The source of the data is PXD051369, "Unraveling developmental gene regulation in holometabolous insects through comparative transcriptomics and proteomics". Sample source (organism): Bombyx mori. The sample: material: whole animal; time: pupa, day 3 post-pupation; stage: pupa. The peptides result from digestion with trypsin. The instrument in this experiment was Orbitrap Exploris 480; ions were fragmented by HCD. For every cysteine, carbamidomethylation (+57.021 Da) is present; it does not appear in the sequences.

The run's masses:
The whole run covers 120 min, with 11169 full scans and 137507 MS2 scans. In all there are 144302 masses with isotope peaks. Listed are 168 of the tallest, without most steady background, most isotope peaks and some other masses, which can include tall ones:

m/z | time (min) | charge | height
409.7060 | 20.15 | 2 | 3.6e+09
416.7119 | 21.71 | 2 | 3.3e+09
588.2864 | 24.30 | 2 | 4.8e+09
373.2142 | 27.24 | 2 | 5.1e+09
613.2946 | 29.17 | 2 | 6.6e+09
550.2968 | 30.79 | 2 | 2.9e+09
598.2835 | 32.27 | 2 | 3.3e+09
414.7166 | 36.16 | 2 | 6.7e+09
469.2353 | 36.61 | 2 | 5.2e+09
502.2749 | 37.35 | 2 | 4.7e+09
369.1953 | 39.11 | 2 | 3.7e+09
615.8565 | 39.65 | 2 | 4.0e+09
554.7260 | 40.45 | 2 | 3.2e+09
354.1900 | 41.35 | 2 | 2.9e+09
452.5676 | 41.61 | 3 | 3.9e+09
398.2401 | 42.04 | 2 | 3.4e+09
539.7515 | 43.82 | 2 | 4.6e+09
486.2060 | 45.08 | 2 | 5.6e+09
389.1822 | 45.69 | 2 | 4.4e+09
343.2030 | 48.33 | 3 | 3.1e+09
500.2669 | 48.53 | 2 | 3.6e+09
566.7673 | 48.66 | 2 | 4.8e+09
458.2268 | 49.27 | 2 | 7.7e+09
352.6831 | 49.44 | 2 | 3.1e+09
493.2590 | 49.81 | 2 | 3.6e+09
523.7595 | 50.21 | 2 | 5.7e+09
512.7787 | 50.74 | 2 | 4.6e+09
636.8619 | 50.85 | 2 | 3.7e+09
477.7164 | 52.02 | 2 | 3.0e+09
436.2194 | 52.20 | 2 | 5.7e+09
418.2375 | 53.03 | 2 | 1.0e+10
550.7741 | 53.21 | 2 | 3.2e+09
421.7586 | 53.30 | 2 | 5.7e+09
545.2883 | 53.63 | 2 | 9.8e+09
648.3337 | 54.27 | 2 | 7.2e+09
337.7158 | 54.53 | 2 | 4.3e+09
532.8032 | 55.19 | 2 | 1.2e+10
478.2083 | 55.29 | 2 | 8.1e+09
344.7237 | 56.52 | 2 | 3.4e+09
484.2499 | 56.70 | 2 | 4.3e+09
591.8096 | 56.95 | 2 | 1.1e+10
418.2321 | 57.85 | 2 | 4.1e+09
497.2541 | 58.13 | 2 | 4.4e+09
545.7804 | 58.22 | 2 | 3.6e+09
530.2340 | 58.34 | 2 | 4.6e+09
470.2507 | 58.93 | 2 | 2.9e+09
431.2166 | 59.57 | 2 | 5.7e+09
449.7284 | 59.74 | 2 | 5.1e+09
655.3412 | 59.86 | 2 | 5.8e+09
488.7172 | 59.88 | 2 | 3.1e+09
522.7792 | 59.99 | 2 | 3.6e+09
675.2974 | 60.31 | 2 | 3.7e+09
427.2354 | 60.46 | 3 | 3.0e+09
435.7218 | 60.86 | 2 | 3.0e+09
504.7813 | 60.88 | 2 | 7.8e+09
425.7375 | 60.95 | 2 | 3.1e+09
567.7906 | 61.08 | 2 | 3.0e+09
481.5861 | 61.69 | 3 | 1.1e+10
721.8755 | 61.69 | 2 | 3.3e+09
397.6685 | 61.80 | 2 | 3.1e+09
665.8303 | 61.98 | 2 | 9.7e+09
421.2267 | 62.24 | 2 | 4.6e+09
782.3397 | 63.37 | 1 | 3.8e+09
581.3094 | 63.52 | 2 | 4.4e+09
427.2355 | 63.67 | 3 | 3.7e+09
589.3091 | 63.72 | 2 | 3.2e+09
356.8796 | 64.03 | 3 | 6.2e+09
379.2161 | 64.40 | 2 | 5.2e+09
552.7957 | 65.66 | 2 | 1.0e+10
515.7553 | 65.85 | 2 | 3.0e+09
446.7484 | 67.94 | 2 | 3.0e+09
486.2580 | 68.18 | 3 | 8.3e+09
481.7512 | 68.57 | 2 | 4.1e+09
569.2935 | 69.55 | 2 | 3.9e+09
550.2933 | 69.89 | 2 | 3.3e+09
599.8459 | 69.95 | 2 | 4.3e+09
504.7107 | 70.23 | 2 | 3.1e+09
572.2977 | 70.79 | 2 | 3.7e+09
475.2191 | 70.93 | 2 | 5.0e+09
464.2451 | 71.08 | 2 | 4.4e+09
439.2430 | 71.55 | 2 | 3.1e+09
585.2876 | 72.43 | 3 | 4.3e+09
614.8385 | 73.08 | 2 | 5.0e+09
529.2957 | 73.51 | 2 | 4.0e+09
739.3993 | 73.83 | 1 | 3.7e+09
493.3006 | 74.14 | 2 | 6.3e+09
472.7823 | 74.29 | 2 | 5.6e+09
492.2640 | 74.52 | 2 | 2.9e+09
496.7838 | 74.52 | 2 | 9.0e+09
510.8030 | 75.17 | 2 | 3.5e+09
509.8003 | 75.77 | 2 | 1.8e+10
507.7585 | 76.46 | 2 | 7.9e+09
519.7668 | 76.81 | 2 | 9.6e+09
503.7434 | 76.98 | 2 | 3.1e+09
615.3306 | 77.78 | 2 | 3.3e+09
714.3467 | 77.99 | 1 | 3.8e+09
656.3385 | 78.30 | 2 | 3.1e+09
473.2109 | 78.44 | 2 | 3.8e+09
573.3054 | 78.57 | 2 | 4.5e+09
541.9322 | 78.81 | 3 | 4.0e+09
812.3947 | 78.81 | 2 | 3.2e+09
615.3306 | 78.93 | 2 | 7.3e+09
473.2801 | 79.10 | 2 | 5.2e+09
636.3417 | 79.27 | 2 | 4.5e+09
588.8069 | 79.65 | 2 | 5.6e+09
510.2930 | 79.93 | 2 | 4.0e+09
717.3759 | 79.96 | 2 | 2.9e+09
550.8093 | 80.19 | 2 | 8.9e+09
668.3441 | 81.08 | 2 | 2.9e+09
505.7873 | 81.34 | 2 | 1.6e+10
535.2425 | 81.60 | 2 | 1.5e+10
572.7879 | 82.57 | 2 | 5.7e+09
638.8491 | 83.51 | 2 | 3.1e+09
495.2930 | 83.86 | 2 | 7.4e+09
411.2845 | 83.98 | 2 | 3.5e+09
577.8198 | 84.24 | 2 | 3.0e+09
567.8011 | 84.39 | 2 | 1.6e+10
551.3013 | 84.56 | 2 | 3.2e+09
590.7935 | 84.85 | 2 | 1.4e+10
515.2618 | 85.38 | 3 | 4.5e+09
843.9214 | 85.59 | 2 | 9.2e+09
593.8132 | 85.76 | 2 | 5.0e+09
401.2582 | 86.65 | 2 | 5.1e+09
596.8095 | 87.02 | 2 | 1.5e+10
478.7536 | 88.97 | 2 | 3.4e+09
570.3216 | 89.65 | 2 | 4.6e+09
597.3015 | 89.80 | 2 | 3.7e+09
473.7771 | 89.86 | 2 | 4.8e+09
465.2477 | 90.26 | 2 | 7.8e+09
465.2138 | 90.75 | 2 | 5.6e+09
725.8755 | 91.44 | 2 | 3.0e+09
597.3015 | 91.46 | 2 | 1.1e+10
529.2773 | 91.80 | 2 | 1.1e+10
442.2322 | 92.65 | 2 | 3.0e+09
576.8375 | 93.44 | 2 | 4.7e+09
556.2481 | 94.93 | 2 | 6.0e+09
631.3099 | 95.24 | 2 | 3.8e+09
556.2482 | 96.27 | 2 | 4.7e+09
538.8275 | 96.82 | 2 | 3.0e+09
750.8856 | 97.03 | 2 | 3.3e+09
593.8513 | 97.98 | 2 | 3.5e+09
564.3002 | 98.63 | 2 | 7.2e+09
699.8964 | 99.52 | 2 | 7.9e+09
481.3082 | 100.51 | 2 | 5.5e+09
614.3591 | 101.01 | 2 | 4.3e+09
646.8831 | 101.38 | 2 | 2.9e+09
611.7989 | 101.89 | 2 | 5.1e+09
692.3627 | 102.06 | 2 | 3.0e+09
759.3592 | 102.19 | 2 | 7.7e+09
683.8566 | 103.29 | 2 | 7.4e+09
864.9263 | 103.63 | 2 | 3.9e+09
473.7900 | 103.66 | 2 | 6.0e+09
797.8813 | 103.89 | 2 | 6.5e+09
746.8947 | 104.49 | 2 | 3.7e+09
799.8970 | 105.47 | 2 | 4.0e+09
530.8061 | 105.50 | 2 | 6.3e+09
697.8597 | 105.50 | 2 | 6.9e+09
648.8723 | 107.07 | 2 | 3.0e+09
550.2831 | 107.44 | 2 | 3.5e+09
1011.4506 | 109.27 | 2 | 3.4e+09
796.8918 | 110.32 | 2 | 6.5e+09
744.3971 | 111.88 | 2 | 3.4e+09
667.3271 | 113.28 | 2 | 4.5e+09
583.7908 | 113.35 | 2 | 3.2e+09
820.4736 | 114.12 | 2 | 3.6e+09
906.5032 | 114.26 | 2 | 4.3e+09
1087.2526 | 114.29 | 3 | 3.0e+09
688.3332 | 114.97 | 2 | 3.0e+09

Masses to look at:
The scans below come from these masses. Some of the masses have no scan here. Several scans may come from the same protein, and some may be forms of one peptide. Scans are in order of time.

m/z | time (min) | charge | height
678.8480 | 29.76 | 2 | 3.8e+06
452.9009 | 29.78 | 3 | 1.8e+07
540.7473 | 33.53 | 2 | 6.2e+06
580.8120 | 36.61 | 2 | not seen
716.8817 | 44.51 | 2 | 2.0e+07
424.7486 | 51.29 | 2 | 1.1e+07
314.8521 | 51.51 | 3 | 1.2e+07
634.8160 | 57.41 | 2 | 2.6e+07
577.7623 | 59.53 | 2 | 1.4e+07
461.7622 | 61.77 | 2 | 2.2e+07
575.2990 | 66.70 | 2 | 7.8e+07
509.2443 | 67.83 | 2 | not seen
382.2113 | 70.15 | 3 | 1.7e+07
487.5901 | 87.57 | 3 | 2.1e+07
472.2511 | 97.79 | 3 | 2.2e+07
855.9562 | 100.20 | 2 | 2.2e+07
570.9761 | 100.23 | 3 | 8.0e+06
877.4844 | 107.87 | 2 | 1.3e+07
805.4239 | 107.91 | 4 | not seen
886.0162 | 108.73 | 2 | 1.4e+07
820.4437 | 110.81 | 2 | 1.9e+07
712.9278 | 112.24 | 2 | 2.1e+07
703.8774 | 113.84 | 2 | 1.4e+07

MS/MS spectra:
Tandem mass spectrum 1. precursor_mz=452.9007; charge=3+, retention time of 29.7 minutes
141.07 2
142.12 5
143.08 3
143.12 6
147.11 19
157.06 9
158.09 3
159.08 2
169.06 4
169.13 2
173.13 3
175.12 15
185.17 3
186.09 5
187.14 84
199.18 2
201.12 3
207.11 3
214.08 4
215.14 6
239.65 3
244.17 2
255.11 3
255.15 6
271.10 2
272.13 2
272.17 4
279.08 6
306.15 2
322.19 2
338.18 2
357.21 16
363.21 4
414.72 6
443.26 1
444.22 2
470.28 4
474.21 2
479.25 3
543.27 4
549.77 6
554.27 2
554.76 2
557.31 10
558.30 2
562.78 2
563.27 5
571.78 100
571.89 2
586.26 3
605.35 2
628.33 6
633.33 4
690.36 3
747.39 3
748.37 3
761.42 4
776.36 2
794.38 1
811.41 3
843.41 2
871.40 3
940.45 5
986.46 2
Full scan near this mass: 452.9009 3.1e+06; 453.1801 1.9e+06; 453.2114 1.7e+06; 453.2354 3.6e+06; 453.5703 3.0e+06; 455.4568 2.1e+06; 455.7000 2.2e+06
Fragment annotation: 175.12 = y1, 272.17 = y2, 557.31 = y5, 357.21 = y6²⁺, 414.72 = y7²⁺, 479.25 = y8²⁺, 571.78 = y10²⁺, 628.33 = y11²⁺, 215.14 = b2, 543.27 = b10²⁺, 158.09 = y1-NH3, 255.15 = y2-NH3, 811.41 = y7-NH3, 940.45 = y8-NH3, 562.78 = y10-H2O²⁺, 563.27 = y10-NH3²⁺, 187.14 = a2, 244.17 = a3, 186.09 = internal GQ, 272.13 = internal DR
Candidates, best first: {"TIGQEDRPSTPR": "near certain, 99%"}
From: Vacuolar protein sorting-associated protein 13 (A0A8R2LXK8)

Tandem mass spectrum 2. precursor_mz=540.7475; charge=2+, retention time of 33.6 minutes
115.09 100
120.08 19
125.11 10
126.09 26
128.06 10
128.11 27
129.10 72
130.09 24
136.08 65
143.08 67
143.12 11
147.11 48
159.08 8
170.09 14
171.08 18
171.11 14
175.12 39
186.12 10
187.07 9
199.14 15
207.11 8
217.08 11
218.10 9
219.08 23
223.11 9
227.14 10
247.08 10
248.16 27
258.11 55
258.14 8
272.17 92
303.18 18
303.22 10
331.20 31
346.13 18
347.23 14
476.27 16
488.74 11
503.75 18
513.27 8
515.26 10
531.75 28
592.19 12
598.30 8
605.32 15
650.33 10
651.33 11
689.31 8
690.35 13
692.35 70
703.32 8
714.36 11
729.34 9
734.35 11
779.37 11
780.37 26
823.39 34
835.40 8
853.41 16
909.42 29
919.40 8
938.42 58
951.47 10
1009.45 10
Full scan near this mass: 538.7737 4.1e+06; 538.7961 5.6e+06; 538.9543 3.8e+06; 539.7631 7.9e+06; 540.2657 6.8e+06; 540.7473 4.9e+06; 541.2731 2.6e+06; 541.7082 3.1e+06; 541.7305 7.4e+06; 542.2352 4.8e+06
Fragment annotation: 147.11 = y1, 248.16 = y2, 347.23 = y3, 476.27 = y4, 605.32 = y5, 692.35 = y6, 823.39 = y7, 938.42 = y8, 1009.45 = y9, 143.08 = b2, 258.11 = b3, 129.10 = y1-H2O, 130.09 = y1-NH3, 115.09 = a2, 346.13 = internal SEE
Candidates, best first: {"AADMSEEVTK": "near certain, 99%"}
From: Vacuolar protein sorting-associated protein 13 (A0A8R2LXK8)

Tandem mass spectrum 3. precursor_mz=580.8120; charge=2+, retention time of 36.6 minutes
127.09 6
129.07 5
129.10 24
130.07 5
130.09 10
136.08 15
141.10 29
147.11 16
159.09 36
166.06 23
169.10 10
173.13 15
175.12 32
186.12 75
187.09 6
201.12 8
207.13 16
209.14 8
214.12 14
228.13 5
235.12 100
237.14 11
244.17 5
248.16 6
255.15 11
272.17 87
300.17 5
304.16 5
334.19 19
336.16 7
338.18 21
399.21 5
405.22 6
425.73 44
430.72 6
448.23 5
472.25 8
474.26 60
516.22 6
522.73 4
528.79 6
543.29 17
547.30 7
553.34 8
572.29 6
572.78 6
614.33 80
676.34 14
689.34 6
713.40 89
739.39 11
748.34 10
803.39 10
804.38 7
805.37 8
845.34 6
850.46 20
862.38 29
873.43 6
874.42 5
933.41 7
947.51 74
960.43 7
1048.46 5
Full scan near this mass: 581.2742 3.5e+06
Fragment annotation: 175.12 = y1, 272.17 = y2, 472.25 = y4, 543.29 = y5, 614.33 = y6, 713.40 = y7, 850.46 = y8, 425.73 = y8²⁺, 947.51 = y9, 474.26 = y9²⁺, 214.12 = b2, 448.23 = b4, 547.30 = b5, 255.15 = y2-NH3, 186.12 = a2, 207.13 = internal PH-CO, 209.14 = internal HV-CO, 235.12 = internal PH, 237.14 = internal HV, 334.19 = internal VPH, 405.22 = internal PHVA
Candidates, best first: {"NVPHVAAAEPR": "near certain, 99%"}
From: Vacuolar protein sorting-associated protein 13 (A0A8R2LXK8)

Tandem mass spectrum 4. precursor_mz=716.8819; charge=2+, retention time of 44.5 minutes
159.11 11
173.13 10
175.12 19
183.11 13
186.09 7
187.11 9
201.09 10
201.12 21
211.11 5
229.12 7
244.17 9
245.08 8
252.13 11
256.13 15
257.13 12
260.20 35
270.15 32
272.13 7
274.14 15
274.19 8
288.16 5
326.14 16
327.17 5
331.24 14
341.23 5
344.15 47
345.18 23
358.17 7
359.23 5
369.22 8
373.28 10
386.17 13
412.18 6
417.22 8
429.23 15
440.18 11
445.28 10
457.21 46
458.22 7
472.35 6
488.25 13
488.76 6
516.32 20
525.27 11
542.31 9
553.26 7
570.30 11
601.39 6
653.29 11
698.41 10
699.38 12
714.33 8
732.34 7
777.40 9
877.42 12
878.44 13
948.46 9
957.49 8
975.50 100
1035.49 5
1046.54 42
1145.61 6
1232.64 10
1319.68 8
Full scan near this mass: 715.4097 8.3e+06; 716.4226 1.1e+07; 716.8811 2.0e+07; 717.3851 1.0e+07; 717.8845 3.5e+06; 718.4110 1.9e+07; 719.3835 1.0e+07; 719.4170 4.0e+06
Fragment annotation: 244.17 = y2, 777.40 = y7, 975.50 = y9, 1046.54 = y10, 1145.61 = y11, 1232.64 = y12, 1319.68 = y13, 201.12 = b2, 288.16 = b3, 957.49 = y9-H2O, 183.11 = b2-H2O, 270.15 = b3-H2O, 369.22 = b4-H2O, 173.13 = a2, 256.13 = internal SSV-H2O, 274.14 = internal SSV, 345.18 = internal SSVA
Candidates, best first: {"ISSVAPTTTTETPK": "near certain, 99%"}
From: Vacuolar protein sorting-associated protein 13 (A0A8R2LXK8)

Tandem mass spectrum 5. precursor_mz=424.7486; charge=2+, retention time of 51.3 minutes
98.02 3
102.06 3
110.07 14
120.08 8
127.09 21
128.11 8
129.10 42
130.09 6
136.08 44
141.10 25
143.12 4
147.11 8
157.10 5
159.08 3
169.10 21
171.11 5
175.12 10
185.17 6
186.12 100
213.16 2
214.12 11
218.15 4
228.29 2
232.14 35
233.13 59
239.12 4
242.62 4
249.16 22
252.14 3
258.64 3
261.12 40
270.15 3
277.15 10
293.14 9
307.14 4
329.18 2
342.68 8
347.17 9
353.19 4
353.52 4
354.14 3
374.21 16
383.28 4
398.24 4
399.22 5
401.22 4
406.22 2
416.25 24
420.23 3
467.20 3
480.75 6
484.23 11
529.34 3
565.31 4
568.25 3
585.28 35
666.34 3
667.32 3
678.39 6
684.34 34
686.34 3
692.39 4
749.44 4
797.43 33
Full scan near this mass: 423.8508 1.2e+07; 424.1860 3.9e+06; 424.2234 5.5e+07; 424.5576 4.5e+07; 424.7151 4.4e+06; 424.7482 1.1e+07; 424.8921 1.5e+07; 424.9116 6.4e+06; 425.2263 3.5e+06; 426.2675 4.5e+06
Fragment annotation: 147.11 = y1, 218.15 = y2, 416.25 = y4, 529.34 = y5, 157.10 = b2, 130.09 = y1-NH3, 398.24 = y4-H2O, 129.10 = a2, 136.08 = Y immonium
Candidates, best first: {"GVYIPTAK": "near certain, 98%"}
From: Vacuolar protein sorting-associated protein 13 (A0A8R2LXK8)
Likely interfering peptide: NVPYLVTHDGR (3+), giving 175.12 = y1, 214.12 = b2, 232.14 = y2, 347.17 = y3, 484.23 = y4, 585.28 = y5, 684.34 = y6, 797.43 = y7

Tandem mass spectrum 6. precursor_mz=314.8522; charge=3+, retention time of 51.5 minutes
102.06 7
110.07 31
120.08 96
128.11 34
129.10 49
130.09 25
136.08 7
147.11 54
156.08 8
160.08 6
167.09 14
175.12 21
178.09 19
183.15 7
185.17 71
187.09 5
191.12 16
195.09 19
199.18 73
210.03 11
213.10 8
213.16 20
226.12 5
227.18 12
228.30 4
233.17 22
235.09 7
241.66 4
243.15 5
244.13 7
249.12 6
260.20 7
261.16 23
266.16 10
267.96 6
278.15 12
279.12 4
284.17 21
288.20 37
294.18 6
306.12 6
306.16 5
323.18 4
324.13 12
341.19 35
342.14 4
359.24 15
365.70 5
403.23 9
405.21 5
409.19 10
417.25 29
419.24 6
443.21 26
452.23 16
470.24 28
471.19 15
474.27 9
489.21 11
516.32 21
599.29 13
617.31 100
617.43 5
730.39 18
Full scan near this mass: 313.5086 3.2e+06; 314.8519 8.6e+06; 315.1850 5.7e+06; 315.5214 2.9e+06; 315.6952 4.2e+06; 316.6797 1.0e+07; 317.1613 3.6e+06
Fragment annotation: 147.11 = y1, 284.17 = y2, 341.19 = y3, 470.24 = y4, 617.31 = y5, 730.39 = y6, 365.70 = y6²⁺, 213.16 = b2, 129.10 = y1-H2O, 130.09 = y1-NH3, 266.16 = y2-H2O, 323.18 = y3-H2O, 452.23 = y4-H2O, 599.29 = y5-H2O, 185.17 = a2, 167.09 = internal GH-CO, 195.09 = internal GH, 199.18 = internal LI-CO, 227.18 = internal LI, 306.12 = internal EGH-H2O, 324.13 = internal EGH, 102.06 = E immonium, 110.07 = H immonium, 120.08 = F immonium
Candidates, best first: {"VLIFEGHK": "near certain, 99%"}
From: Vacuolar protein sorting-associated protein 13 (A0A8R2LXK8)

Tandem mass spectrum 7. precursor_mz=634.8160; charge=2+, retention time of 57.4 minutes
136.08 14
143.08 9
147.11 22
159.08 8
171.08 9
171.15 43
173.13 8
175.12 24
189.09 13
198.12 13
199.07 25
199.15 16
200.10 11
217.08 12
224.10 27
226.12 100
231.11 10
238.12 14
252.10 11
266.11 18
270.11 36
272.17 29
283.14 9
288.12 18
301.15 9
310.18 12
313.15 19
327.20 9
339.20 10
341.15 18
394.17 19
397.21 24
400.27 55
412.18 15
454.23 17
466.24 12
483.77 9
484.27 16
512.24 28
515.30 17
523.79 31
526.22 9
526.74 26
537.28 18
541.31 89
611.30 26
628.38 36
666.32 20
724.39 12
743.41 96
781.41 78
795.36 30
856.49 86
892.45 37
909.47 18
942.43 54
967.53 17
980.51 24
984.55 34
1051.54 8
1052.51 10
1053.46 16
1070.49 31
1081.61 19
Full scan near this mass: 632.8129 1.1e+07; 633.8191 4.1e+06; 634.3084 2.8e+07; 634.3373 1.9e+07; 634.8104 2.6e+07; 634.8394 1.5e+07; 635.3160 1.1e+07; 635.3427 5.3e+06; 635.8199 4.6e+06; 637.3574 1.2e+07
Fragment annotation: 175.12 = y1, 466.24 = y3, 537.28 = y4, 666.32 = y5, 795.36 = y6, 942.43 = y7, 1070.49 = y8, 199.15 = b2, 327.20 = b3, 1053.46 = y8-NH3, 526.74 = y8-H2O²⁺, 310.18 = b3-NH3, 171.15 = a2, 136.08 = Y immonium
Candidates, best first: {"VVQFEEAYQR": "near certain, 99%"}
From: Vacuolar protein sorting-associated protein 13 (A0A8R2LXK8)
Likely interfering peptide: ESAAQGLVDSYK (2+), giving 147.11 = y1, 217.08 = b2, 288.12 = b3, 397.21 = y3, 512.24 = y4, 611.30 = y5, 724.39 = y6, 781.41 = y7, 909.47 = y8, 980.51 = y9, 1051.54 = y10

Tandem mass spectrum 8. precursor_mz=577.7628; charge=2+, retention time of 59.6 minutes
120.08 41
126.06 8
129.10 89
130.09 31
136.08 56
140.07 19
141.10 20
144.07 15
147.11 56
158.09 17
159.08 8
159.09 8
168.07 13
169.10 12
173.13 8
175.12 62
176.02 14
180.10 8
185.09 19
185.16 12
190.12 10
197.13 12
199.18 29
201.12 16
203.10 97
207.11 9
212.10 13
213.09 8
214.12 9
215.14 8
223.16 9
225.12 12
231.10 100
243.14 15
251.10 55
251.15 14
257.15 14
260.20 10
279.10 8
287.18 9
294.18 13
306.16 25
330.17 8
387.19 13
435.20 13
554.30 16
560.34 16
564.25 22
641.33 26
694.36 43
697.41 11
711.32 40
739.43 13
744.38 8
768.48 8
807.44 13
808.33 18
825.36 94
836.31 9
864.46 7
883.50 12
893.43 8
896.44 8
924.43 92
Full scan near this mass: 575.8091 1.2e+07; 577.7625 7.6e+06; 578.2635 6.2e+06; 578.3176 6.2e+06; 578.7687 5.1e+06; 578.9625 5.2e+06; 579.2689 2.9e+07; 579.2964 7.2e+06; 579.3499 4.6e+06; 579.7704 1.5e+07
Fragment annotation: 175.12 = y1, 306.16 = y2, 435.20 = y3, 564.25 = y4, 711.32 = y5, 825.36 = y6, 924.43 = y7, 231.10 = b2, 330.17 = b3, 158.09 = y1-NH3, 808.33 = y6-NH3, 213.09 = b2-H2O, 203.10 = a2, 214.12 = internal VN, 120.08 = F immonium
Candidates, best first: {"TEVNFEEMR": "near certain, 99%"}
From: Vacuolar protein sorting-associated protein 13 (A0A8R2LXK8)

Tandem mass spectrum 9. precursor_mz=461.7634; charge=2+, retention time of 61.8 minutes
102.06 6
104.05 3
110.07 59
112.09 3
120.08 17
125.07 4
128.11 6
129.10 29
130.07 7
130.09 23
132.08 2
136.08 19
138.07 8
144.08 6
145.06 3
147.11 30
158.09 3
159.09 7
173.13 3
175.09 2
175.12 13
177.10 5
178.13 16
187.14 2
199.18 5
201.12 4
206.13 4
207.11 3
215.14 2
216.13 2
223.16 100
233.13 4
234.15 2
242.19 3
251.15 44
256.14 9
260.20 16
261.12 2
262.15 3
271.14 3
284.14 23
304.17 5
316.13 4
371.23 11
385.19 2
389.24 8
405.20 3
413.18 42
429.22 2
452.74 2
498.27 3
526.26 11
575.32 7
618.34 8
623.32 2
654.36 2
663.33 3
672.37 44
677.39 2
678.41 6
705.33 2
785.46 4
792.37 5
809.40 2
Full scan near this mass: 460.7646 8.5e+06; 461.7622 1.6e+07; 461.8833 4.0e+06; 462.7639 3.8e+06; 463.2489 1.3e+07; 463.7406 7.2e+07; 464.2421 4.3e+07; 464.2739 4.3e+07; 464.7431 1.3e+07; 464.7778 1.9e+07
Fragment annotation: 147.11 = y1, 260.20 = y2, 389.24 = y3, 575.32 = y4, 672.37 = y5, 785.46 = y6, 251.15 = b2, 663.33 = b5, 129.10 = y1-H2O, 130.09 = y1-NH3, 242.19 = y2-H2O, 371.23 = y3-H2O, 654.36 = y5-H2O, 223.16 = a2, 256.14 = internal PW-CO, 284.14 = internal PW, 316.13 = internal WE, 413.18 = internal PWE, 526.26 = internal IPWE, 102.06 = E immonium, 110.07 = H immonium, 159.09 = W immonium
Candidates, best first: {"HIPWELK": "near certain, 99%"}
From: Vacuolar protein sorting-associated protein 13 (A0A8R2LXK8)

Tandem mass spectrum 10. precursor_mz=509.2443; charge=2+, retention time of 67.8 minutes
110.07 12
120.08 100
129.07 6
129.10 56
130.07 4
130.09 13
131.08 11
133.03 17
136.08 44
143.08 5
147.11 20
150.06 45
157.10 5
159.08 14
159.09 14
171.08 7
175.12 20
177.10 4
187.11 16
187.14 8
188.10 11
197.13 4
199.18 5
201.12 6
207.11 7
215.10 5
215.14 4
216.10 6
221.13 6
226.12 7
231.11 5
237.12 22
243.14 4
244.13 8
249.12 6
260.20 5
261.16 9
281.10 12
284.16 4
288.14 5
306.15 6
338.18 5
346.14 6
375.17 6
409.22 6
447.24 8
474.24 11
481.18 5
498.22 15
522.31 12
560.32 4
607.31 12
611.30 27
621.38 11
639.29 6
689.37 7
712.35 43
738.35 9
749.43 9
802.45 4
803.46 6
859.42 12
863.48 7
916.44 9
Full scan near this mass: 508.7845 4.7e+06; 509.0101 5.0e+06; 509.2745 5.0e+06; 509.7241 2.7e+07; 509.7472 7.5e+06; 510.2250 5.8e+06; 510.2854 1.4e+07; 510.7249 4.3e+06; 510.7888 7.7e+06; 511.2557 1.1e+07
Fragment annotation: 175.12 = y1, 338.18 = y2, 498.22 = y3, 611.30 = y4, 712.35 = y5, 859.42 = y6, 916.44 = y7, 159.08 = b2, 306.15 = b3, 481.18 = y3-NH3, 288.14 = b3-H2O, 131.08 = a2, 375.17 = internal TLC, 120.08 = F immonium, 136.08 = Y immonium
Candidates, best first: {"TGFTLCYR": "near certain, 99%"}
From: Vacuolar protein sorting-associated protein 13 (A0A8R2LXK8)

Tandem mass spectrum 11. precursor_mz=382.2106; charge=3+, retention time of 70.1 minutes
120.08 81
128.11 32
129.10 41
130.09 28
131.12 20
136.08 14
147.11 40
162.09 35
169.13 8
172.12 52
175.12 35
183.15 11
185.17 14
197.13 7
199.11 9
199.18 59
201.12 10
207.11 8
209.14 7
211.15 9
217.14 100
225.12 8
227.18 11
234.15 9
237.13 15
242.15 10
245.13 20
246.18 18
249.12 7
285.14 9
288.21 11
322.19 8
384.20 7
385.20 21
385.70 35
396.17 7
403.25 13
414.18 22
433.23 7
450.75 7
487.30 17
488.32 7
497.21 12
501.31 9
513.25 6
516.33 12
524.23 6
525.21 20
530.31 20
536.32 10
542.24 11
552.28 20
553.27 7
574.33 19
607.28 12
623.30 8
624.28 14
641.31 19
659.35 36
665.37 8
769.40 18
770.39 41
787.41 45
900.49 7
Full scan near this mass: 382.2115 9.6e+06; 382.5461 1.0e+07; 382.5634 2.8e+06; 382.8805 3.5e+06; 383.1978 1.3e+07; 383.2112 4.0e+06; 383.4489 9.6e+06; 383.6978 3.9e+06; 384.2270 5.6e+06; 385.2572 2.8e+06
Fragment annotation: 147.11 = y1, 246.18 = y2, 530.31 = y4, 659.35 = y5, 787.41 = y6, 900.49 = y7, 450.75 = y7²⁺, 245.13 = b2, 129.10 = y1-H2O, 130.09 = y1-NH3, 769.40 = y6-H2O, 770.39 = y6-NH3, 385.20 = y6-H2O²⁺, 385.70 = y6-NH3²⁺, 217.14 = a2, 199.18 = internal LI-CO, 209.14 = internal HV-CO, 227.18 = internal LI, 237.13 = internal HV, 242.15 = internal IQ, 285.14 = internal FH, 384.20 = internal FHV, 396.17 = internal EFH-H2O, 414.18 = internal EFH, 513.25 = internal EFHV, 542.24 = internal QEFH, 120.08 = F immonium
Candidates, best first: {"MLIQEFHVK": "near certain, 99%"}
From: Vacuolar protein sorting-associated protein 13 (A0A8R2LXK8)

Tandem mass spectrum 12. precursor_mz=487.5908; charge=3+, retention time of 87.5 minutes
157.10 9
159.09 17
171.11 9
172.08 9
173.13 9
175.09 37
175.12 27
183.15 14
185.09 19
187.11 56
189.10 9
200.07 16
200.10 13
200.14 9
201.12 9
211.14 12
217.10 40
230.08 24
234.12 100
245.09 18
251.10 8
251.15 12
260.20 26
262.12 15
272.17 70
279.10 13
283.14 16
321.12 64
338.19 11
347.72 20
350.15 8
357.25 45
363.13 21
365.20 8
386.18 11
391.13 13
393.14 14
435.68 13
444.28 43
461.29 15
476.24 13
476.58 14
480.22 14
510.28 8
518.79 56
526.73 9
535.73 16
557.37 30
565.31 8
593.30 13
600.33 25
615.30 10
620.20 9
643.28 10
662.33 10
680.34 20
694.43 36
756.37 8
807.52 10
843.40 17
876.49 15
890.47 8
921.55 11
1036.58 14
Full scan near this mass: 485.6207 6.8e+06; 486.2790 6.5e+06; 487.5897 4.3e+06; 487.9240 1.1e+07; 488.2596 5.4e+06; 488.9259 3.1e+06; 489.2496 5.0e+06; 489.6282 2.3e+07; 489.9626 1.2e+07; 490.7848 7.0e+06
Fragment annotation: 260.20 = y2, 357.25 = y3, 444.28 = y4, 557.37 = y5, 694.43 = y6, 347.72 = y6²⁺, 807.52 = y7, 921.55 = y8, 461.29 = y8²⁺, 1036.58 = y9, 518.79 = y9²⁺, 600.33 = y10²⁺, 262.12 = b2, 510.28 = y9-NH3²⁺, 245.09 = b2-NH3, 234.12 = a2, 338.19 = internal HLS, 365.20 = internal NLH, 393.14 = internal YDN, 480.22 = internal DNLH
Candidates, best first: {"NFYDNLHLSPLK": "near certain, 99%"}
From: Vacuolar protein sorting-associated protein 13 (A0A8R2LXK8)

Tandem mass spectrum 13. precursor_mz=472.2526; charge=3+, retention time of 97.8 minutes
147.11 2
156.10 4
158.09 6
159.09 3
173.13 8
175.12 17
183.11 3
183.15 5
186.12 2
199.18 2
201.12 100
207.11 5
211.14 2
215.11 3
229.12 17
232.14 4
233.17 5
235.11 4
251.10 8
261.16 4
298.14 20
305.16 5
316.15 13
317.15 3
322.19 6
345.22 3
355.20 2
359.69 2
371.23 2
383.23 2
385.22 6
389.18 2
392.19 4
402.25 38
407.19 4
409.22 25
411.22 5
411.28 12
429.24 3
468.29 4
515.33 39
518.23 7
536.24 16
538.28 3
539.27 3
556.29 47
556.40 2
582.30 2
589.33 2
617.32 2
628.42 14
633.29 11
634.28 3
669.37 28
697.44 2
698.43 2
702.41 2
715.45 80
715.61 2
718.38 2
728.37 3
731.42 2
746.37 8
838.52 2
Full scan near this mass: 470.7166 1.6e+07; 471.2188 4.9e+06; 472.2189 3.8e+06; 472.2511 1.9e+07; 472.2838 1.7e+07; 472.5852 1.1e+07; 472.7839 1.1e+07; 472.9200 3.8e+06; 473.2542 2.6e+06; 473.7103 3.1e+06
Fragment annotation: 175.12 = y1, 322.19 = y2, 409.22 = y3, 556.29 = y4, 669.37 = y5, 407.19 = b3, 536.24 = b4, 633.29 = b5, 317.15 = b5²⁺, 746.37 = b6, 158.09 = y1-NH3, 305.16 = y2-NH3, 392.19 = y3-NH3, 538.28 = y4-H2O, 539.27 = y4-NH3, 389.18 = b3-H2O, 518.23 = b4-H2O, 728.37 = b6-H2O, 251.10 = a2, 718.38 = a6, 355.20 = internal KEP, 468.29 = internal KEPI
Candidates, best first: {"DYKEPILFSFR": "near certain, 99%"}
From: Vacuolar protein sorting-associated protein 13 (A0A8R2LXK8)
Likely interfering peptide: DISLLGLGR (2+), giving 229.12 = b2, 232.14 = y2, 316.15 = b3, 345.22 = y3, 402.25 = y4, 429.24 = b4, 515.33 = y5, 628.42 = y6, 715.45 = y7

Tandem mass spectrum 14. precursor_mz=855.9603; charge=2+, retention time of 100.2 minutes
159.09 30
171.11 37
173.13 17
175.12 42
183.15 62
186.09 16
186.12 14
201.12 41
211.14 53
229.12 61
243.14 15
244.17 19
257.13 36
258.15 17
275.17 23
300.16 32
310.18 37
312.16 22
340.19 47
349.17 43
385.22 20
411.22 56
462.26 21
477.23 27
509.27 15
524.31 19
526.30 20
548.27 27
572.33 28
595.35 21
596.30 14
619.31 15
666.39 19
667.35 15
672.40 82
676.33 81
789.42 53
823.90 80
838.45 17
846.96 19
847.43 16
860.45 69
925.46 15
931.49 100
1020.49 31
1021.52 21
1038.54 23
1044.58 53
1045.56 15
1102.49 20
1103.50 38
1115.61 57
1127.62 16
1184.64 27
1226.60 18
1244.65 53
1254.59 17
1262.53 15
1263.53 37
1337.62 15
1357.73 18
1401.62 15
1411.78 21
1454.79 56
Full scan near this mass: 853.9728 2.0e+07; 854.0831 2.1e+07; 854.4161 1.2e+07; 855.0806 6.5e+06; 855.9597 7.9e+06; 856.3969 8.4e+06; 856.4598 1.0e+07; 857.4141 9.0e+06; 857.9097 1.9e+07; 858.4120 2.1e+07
Fragment annotation: 275.17 = y2, 477.23 = y4, 548.27 = y5, 619.31 = y6, 676.33 = y7, 789.42 = y8, 860.45 = y9, 931.49 = y10, 1044.58 = y11, 1115.61 = y12, 1244.65 = y13, 1357.73 = y14, 1454.79 = y15, 257.13 = b3, 596.30 = b6, 667.35 = b7, 258.15 = y2-NH3, 846.96 = parent-H2O²⁺, 340.19 = internal PLE, 411.22 = internal PLEA, 524.31 = internal PLEAL, 595.35 = internal PLEALA
Candidates, best first: {"AGQPLEALAALGAASDQK": "near certain, 99%"}
From: Vacuolar protein sorting-associated protein 13 (A0A8R2LXK8)

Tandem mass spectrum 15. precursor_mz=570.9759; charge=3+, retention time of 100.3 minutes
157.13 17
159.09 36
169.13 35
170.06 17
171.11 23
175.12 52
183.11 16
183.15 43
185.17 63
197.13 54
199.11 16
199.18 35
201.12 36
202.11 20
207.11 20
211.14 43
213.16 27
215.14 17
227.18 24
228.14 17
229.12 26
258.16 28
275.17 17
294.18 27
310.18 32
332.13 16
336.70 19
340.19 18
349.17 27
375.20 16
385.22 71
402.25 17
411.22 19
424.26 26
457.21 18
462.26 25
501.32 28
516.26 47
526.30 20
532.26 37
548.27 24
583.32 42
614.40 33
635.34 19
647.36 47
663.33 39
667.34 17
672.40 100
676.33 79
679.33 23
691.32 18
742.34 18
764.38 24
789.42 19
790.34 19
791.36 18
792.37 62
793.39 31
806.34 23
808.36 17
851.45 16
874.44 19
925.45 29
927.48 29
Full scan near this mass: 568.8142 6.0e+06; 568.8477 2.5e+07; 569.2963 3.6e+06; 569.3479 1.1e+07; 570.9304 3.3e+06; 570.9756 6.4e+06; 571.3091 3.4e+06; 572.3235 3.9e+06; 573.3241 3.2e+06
The same neutral mass as scan 14, in a different charge state and at about the same time. Shared peaks include scan 14's b7, y2, y5, y7 and y8.
Fragment annotation: 275.17 = y2, 548.27 = y5, 676.33 = y7, 789.42 = y8, 667.34 = b7, 851.45 = b9
Candidates, best first: {"AGQPLEALAALGAASDQK": "very likely, 90%"}
From: Vacuolar protein sorting-associated protein 13 (A0A8R2LXK8)

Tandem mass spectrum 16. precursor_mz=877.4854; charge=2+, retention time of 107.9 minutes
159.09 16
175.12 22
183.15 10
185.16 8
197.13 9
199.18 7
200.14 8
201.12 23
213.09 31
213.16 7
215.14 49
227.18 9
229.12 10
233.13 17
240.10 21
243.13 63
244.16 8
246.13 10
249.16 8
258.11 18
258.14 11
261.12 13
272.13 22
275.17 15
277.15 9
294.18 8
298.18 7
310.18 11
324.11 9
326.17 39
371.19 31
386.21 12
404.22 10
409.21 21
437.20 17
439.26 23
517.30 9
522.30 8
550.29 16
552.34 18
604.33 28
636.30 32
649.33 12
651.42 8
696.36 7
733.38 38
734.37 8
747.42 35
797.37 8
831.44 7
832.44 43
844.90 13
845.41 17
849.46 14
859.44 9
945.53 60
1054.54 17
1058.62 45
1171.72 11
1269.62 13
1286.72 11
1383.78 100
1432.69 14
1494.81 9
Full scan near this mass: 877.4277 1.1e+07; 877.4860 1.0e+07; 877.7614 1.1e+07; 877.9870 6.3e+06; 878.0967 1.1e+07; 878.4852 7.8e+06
Fragment annotation: 275.17 = y2, 404.22 = y3, 517.30 = y4, 604.33 = y5, 733.38 = y6, 832.44 = y7, 945.53 = y8, 1058.62 = y9, 1286.72 = y11, 1383.78 = y12, 243.13 = b2, 371.19 = b3, 696.36 = b6, 258.14 = y2-NH3, 386.21 = y3-H2O, 1494.81 = y13-NH3, 747.42 = y13-H2O²⁺, 215.14 = a2, 185.16 = internal LV-CO, 199.18 = internal II-CO, 201.12 = internal SL, 213.09 = internal PD, 213.16 = internal LV, 227.18 = internal II, 229.12 = internal DI, 240.10 = internal EQ-H2O, 258.11 = internal EQ, 326.17 = internal PDI, 439.26 = internal PDII, 552.34 = internal PDIIL
Candidates, best first: {"IEQPDIILVESLEQK": "near certain, 99%"}
From: Vacuolar protein sorting-associated protein 13 (A0A8R2LXK8)

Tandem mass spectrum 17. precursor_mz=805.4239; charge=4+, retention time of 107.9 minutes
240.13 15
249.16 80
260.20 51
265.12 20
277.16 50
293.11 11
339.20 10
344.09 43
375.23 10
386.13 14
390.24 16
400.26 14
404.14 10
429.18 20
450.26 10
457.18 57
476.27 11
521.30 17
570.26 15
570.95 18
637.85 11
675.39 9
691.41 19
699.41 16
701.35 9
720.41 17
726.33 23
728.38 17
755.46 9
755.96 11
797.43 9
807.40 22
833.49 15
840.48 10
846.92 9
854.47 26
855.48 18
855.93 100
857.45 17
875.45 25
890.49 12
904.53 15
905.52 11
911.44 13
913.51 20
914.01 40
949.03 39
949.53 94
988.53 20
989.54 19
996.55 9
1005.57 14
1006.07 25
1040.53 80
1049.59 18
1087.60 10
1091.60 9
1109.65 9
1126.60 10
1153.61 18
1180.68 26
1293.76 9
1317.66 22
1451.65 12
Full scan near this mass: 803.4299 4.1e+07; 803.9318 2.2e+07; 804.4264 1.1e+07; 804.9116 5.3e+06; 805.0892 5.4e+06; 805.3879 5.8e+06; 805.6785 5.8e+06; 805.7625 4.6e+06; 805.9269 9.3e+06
Fragment annotation: 260.20 = y2, 375.23 = y3, 476.27 = y4, 890.49 = y8, 989.54 = y9, 1126.60 = y10, 701.35 = y13²⁺, 807.40 = y15²⁺, 855.93 = y16²⁺, 570.95 = y16³⁺, 277.16 = b2, 390.24 = b3, 996.55 = b9, 1109.65 = b10, 1180.68 = b11, 1293.76 = b12, 846.92 = y16-H2O²⁺, 911.44 = y17-NH3²⁺, 249.16 = a2
Candidates, best first: {"YLLAPTHLSLALSQPPDSGMHVDLSVTDIK": "near certain, 99%"}
From: Vacuolar protein sorting-associated protein 13 (A0A8R2LXK8)

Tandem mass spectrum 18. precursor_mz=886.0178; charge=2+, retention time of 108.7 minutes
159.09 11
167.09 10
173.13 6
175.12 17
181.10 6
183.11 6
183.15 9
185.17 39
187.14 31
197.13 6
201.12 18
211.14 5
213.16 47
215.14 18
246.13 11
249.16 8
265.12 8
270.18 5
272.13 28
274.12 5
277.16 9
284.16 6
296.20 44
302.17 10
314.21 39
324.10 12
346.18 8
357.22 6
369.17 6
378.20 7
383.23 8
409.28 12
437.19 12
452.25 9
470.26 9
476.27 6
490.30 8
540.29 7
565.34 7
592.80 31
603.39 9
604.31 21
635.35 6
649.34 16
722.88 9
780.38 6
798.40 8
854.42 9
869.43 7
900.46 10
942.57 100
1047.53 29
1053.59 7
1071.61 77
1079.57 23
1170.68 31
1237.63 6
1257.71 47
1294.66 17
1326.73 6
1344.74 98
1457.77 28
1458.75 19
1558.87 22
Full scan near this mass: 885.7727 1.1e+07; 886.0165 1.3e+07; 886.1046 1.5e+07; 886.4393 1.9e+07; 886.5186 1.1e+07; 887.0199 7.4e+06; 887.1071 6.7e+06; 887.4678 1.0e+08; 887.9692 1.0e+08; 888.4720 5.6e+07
Fragment annotation: 175.12 = y1, 490.30 = y4, 942.57 = y8, 1071.61 = y9, 1170.68 = y10, 1257.71 = y11, 1344.74 = y12, 1558.87 = y14, 213.16 = b2, 314.21 = b3, 1326.73 = y12-H2O, 296.20 = b3-H2O, 409.28 = b4-H2O, 185.17 = a2, 173.13 = internal VT-CO, 183.11 = internal VT-H2O, 183.15 = internal PL-CO, 187.14 = internal TI-CO, 197.13 = internal TI-H2O, 201.12 = internal VT, 211.14 = internal PL, 215.14 = internal TI, 284.16 = internal TIS-H2O, 302.17 = internal TIS
Candidates, best first: {"IVTISSVEPLEITITR": "near certain, 99%"}
From: Vacuolar protein sorting-associated protein 13 (A0A8R2LXK8)

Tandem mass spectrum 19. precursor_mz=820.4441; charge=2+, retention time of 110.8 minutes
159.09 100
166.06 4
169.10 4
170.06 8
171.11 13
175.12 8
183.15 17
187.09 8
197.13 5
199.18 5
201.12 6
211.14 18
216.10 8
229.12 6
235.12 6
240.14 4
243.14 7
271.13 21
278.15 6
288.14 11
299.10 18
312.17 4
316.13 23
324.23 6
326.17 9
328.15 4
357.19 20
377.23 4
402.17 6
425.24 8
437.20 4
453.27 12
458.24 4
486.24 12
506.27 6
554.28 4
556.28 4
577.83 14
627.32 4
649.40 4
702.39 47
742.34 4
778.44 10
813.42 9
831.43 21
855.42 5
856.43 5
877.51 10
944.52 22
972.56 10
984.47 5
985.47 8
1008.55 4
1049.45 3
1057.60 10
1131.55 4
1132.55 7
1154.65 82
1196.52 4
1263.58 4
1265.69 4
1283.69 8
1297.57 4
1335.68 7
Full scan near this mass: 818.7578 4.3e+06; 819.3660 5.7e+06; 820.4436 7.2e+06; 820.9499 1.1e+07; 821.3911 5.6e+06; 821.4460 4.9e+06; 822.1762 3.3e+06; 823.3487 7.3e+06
Fragment annotation: 278.15 = y2, 506.27 = y4, 702.39 = y6, 831.43 = y7, 944.52 = y8, 1057.60 = y9, 1154.65 = y10, 577.83 = y10²⁺, 1283.69 = y11, 171.11 = b2, 357.19 = b3, 486.24 = b4, 813.42 = y7-H2O, 1265.69 = y11-H2O, 458.24 = a4, 183.15 = internal PL-CO, 197.13 = internal PV, 201.12 = internal VE-CO, 211.14 = internal PL, 229.12 = internal VE, 243.14 = internal IE, 288.14 = internal WE-CO, 316.13 = internal WE, 324.23 = internal PLI, 326.17 = internal EPV, 453.27 = internal EPLI, 556.28 = internal PVEVM, 159.09 = W immonium
Candidates, best first: {"AVWEPLIEPVEVMK": "near certain, 99%"}
From: Vacuolar protein sorting-associated protein 13 (A0A8R2LXK8)

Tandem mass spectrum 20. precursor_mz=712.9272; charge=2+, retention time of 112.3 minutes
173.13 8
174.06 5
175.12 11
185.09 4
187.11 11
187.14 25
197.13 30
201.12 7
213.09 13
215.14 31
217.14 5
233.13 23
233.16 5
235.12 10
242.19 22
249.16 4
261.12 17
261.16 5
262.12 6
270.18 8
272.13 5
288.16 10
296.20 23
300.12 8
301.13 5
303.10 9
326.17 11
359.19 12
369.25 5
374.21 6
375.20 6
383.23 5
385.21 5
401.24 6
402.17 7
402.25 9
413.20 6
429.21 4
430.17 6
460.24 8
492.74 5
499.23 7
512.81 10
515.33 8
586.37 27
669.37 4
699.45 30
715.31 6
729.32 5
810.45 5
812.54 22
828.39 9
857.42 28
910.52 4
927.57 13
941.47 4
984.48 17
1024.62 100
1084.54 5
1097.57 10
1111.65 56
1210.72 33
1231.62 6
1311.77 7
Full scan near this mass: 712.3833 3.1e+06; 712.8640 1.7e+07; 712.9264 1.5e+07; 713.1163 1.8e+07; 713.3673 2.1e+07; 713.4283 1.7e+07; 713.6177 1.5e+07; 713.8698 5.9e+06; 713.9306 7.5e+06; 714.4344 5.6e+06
Fragment annotation: 175.12 = y1, 402.25 = y3, 515.33 = y4, 586.37 = y5, 699.45 = y6, 812.54 = y7, 927.57 = y8, 1024.62 = y9, 512.81 = y9²⁺, 1111.65 = y10, 1210.72 = y11, 1311.77 = y12, 215.14 = b2, 401.24 = b4, 910.52 = b9, 272.13 = y2-NH3, 197.13 = b2-H2O, 296.20 = b3-H2O, 383.23 = b4-H2O, 187.14 = a2, 173.13 = internal TV-CO, 185.09 = internal SP, 187.11 = internal VS, 201.12 = internal TV, 213.09 = internal PD, 288.16 = internal TVS, 300.12 = internal SPD, 326.17 = internal PDI, 385.21 = internal TVSP, 413.20 = internal SPDI
Candidates, best first: {"ITVSPDIIALLNR": "near certain, 99%"}
From: Vacuolar protein sorting-associated protein 13 (A0A8R2LXK8)

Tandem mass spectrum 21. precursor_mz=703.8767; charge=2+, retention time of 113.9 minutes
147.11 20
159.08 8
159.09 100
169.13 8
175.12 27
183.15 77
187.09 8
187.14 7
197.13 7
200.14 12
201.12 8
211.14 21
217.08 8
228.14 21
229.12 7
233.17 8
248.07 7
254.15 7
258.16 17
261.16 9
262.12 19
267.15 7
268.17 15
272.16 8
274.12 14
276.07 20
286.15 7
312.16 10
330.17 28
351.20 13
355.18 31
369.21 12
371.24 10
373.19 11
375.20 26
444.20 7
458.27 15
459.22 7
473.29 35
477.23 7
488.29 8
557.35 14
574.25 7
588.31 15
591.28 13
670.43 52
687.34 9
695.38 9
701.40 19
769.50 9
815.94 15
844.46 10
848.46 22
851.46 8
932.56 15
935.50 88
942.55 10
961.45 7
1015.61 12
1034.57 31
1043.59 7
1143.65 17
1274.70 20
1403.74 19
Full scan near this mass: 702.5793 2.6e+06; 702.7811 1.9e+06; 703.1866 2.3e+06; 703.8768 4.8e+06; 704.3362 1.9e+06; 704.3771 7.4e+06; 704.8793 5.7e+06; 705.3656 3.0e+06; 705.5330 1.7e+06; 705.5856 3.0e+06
Fragment annotation: 175.12 = y1, 473.29 = y4, 588.31 = y5, 701.40 = y6, 351.20 = y6²⁺, 848.46 = y7, 935.50 = y8, 1034.57 = y9, 373.19 = b3, 286.15 = y2-NH3, 355.18 = b3-H2O, 159.09 = W immonium
Candidates, best first: {"VSWVSFLDGLQR": "near certain, 99%"}
From: Vacuolar protein sorting-associated protein 13 (A0A8R2LXK8)

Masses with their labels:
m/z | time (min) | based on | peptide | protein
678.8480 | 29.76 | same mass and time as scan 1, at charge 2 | TIGQEDRPSTPR | Vacuolar protein sorting-associated protein 13 (A0A8R2LXK8)
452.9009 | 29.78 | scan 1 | TIGQEDRPSTPR | Vacuolar protein sorting-associated protein 13 (A0A8R2LXK8)
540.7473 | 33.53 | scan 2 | AADMSEEVTK | Vacuolar protein sorting-associated protein 13 (A0A8R2LXK8)
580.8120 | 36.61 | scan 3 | NVPHVAAAEPR | Vacuolar protein sorting-associated protein 13 (A0A8R2LXK8)
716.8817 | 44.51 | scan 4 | ISSVAPTTTTETPK | Vacuolar protein sorting-associated protein 13 (A0A8R2LXK8)
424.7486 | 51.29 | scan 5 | GVYIPTAK | Vacuolar protein sorting-associated protein 13 (A0A8R2LXK8)
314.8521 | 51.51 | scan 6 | VLIFEGHK | Vacuolar protein sorting-associated protein 13 (A0A8R2LXK8)
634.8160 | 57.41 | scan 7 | VVQFEEAYQR | Vacuolar protein sorting-associated protein 13 (A0A8R2LXK8)
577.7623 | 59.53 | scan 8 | TEVNFEEMR | Vacuolar protein sorting-associated protein 13 (A0A8R2LXK8)
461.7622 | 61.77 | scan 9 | HIPWELK | Vacuolar protein sorting-associated protein 13 (A0A8R2LXK8)
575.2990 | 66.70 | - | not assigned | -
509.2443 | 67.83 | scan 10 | TGFTLCYR | Vacuolar protein sorting-associated protein 13 (A0A8R2LXK8)
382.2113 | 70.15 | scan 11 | MLIQEFHVK | Vacuolar protein sorting-associated protein 13 (A0A8R2LXK8)
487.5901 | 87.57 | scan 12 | NFYDNLHLSPLK | Vacuolar protein sorting-associated protein 13 (A0A8R2LXK8)
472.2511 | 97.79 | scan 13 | DYKEPILFSFR | Vacuolar protein sorting-associated protein 13 (A0A8R2LXK8)
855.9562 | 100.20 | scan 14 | AGQPLEALAALGAASDQK | Vacuolar protein sorting-associated protein 13 (A0A8R2LXK8)
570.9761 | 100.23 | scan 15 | AGQPLEALAALGAASDQK | Vacuolar protein sorting-associated protein 13 (A0A8R2LXK8)
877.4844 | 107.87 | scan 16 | IEQPDIILVESLEQK | Vacuolar protein sorting-associated protein 13 (A0A8R2LXK8)
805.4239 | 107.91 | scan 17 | YLLAPTHLSLALSQPPDSGMHVDLSVTDIK | Vacuolar protein sorting-associated protein 13 (A0A8R2LXK8)
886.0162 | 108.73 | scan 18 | IVTISSVEPLEITITR | Vacuolar protein sorting-associated protein 13 (A0A8R2LXK8)
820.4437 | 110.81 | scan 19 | AVWEPLIEPVEVMK | Vacuolar protein sorting-associated protein 13 (A0A8R2LXK8)
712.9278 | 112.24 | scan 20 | ITVSPDIIALLNR | Vacuolar protein sorting-associated protein 13 (A0A8R2LXK8)
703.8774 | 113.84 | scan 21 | VSWVSFLDGLQR | Vacuolar protein sorting-associated protein 13 (A0A8R2LXK8)

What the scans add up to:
- Scans 1, 2, 3, 4, 5, 6, 7, 8, 9, 10, 11, 12, 13, 14, 15, 16, 17, 18, 19, 20 and 21: 20 peptides of Vacuolar protein sorting-associated protein 13 (A0A8R2LXK8). These scans cover residues 1566-1579, 1589-1603, 1640-1694, 1819-1832, 1838-1844, 1877-1892, 2041-2051, 2305-2312, 2340-2350, 2559-2566, 2590-2601, 2678-2687, 2710-2718, 2813-2821, 2855-2884, 3124-3133 and 3227-3234 of its 3273 residues.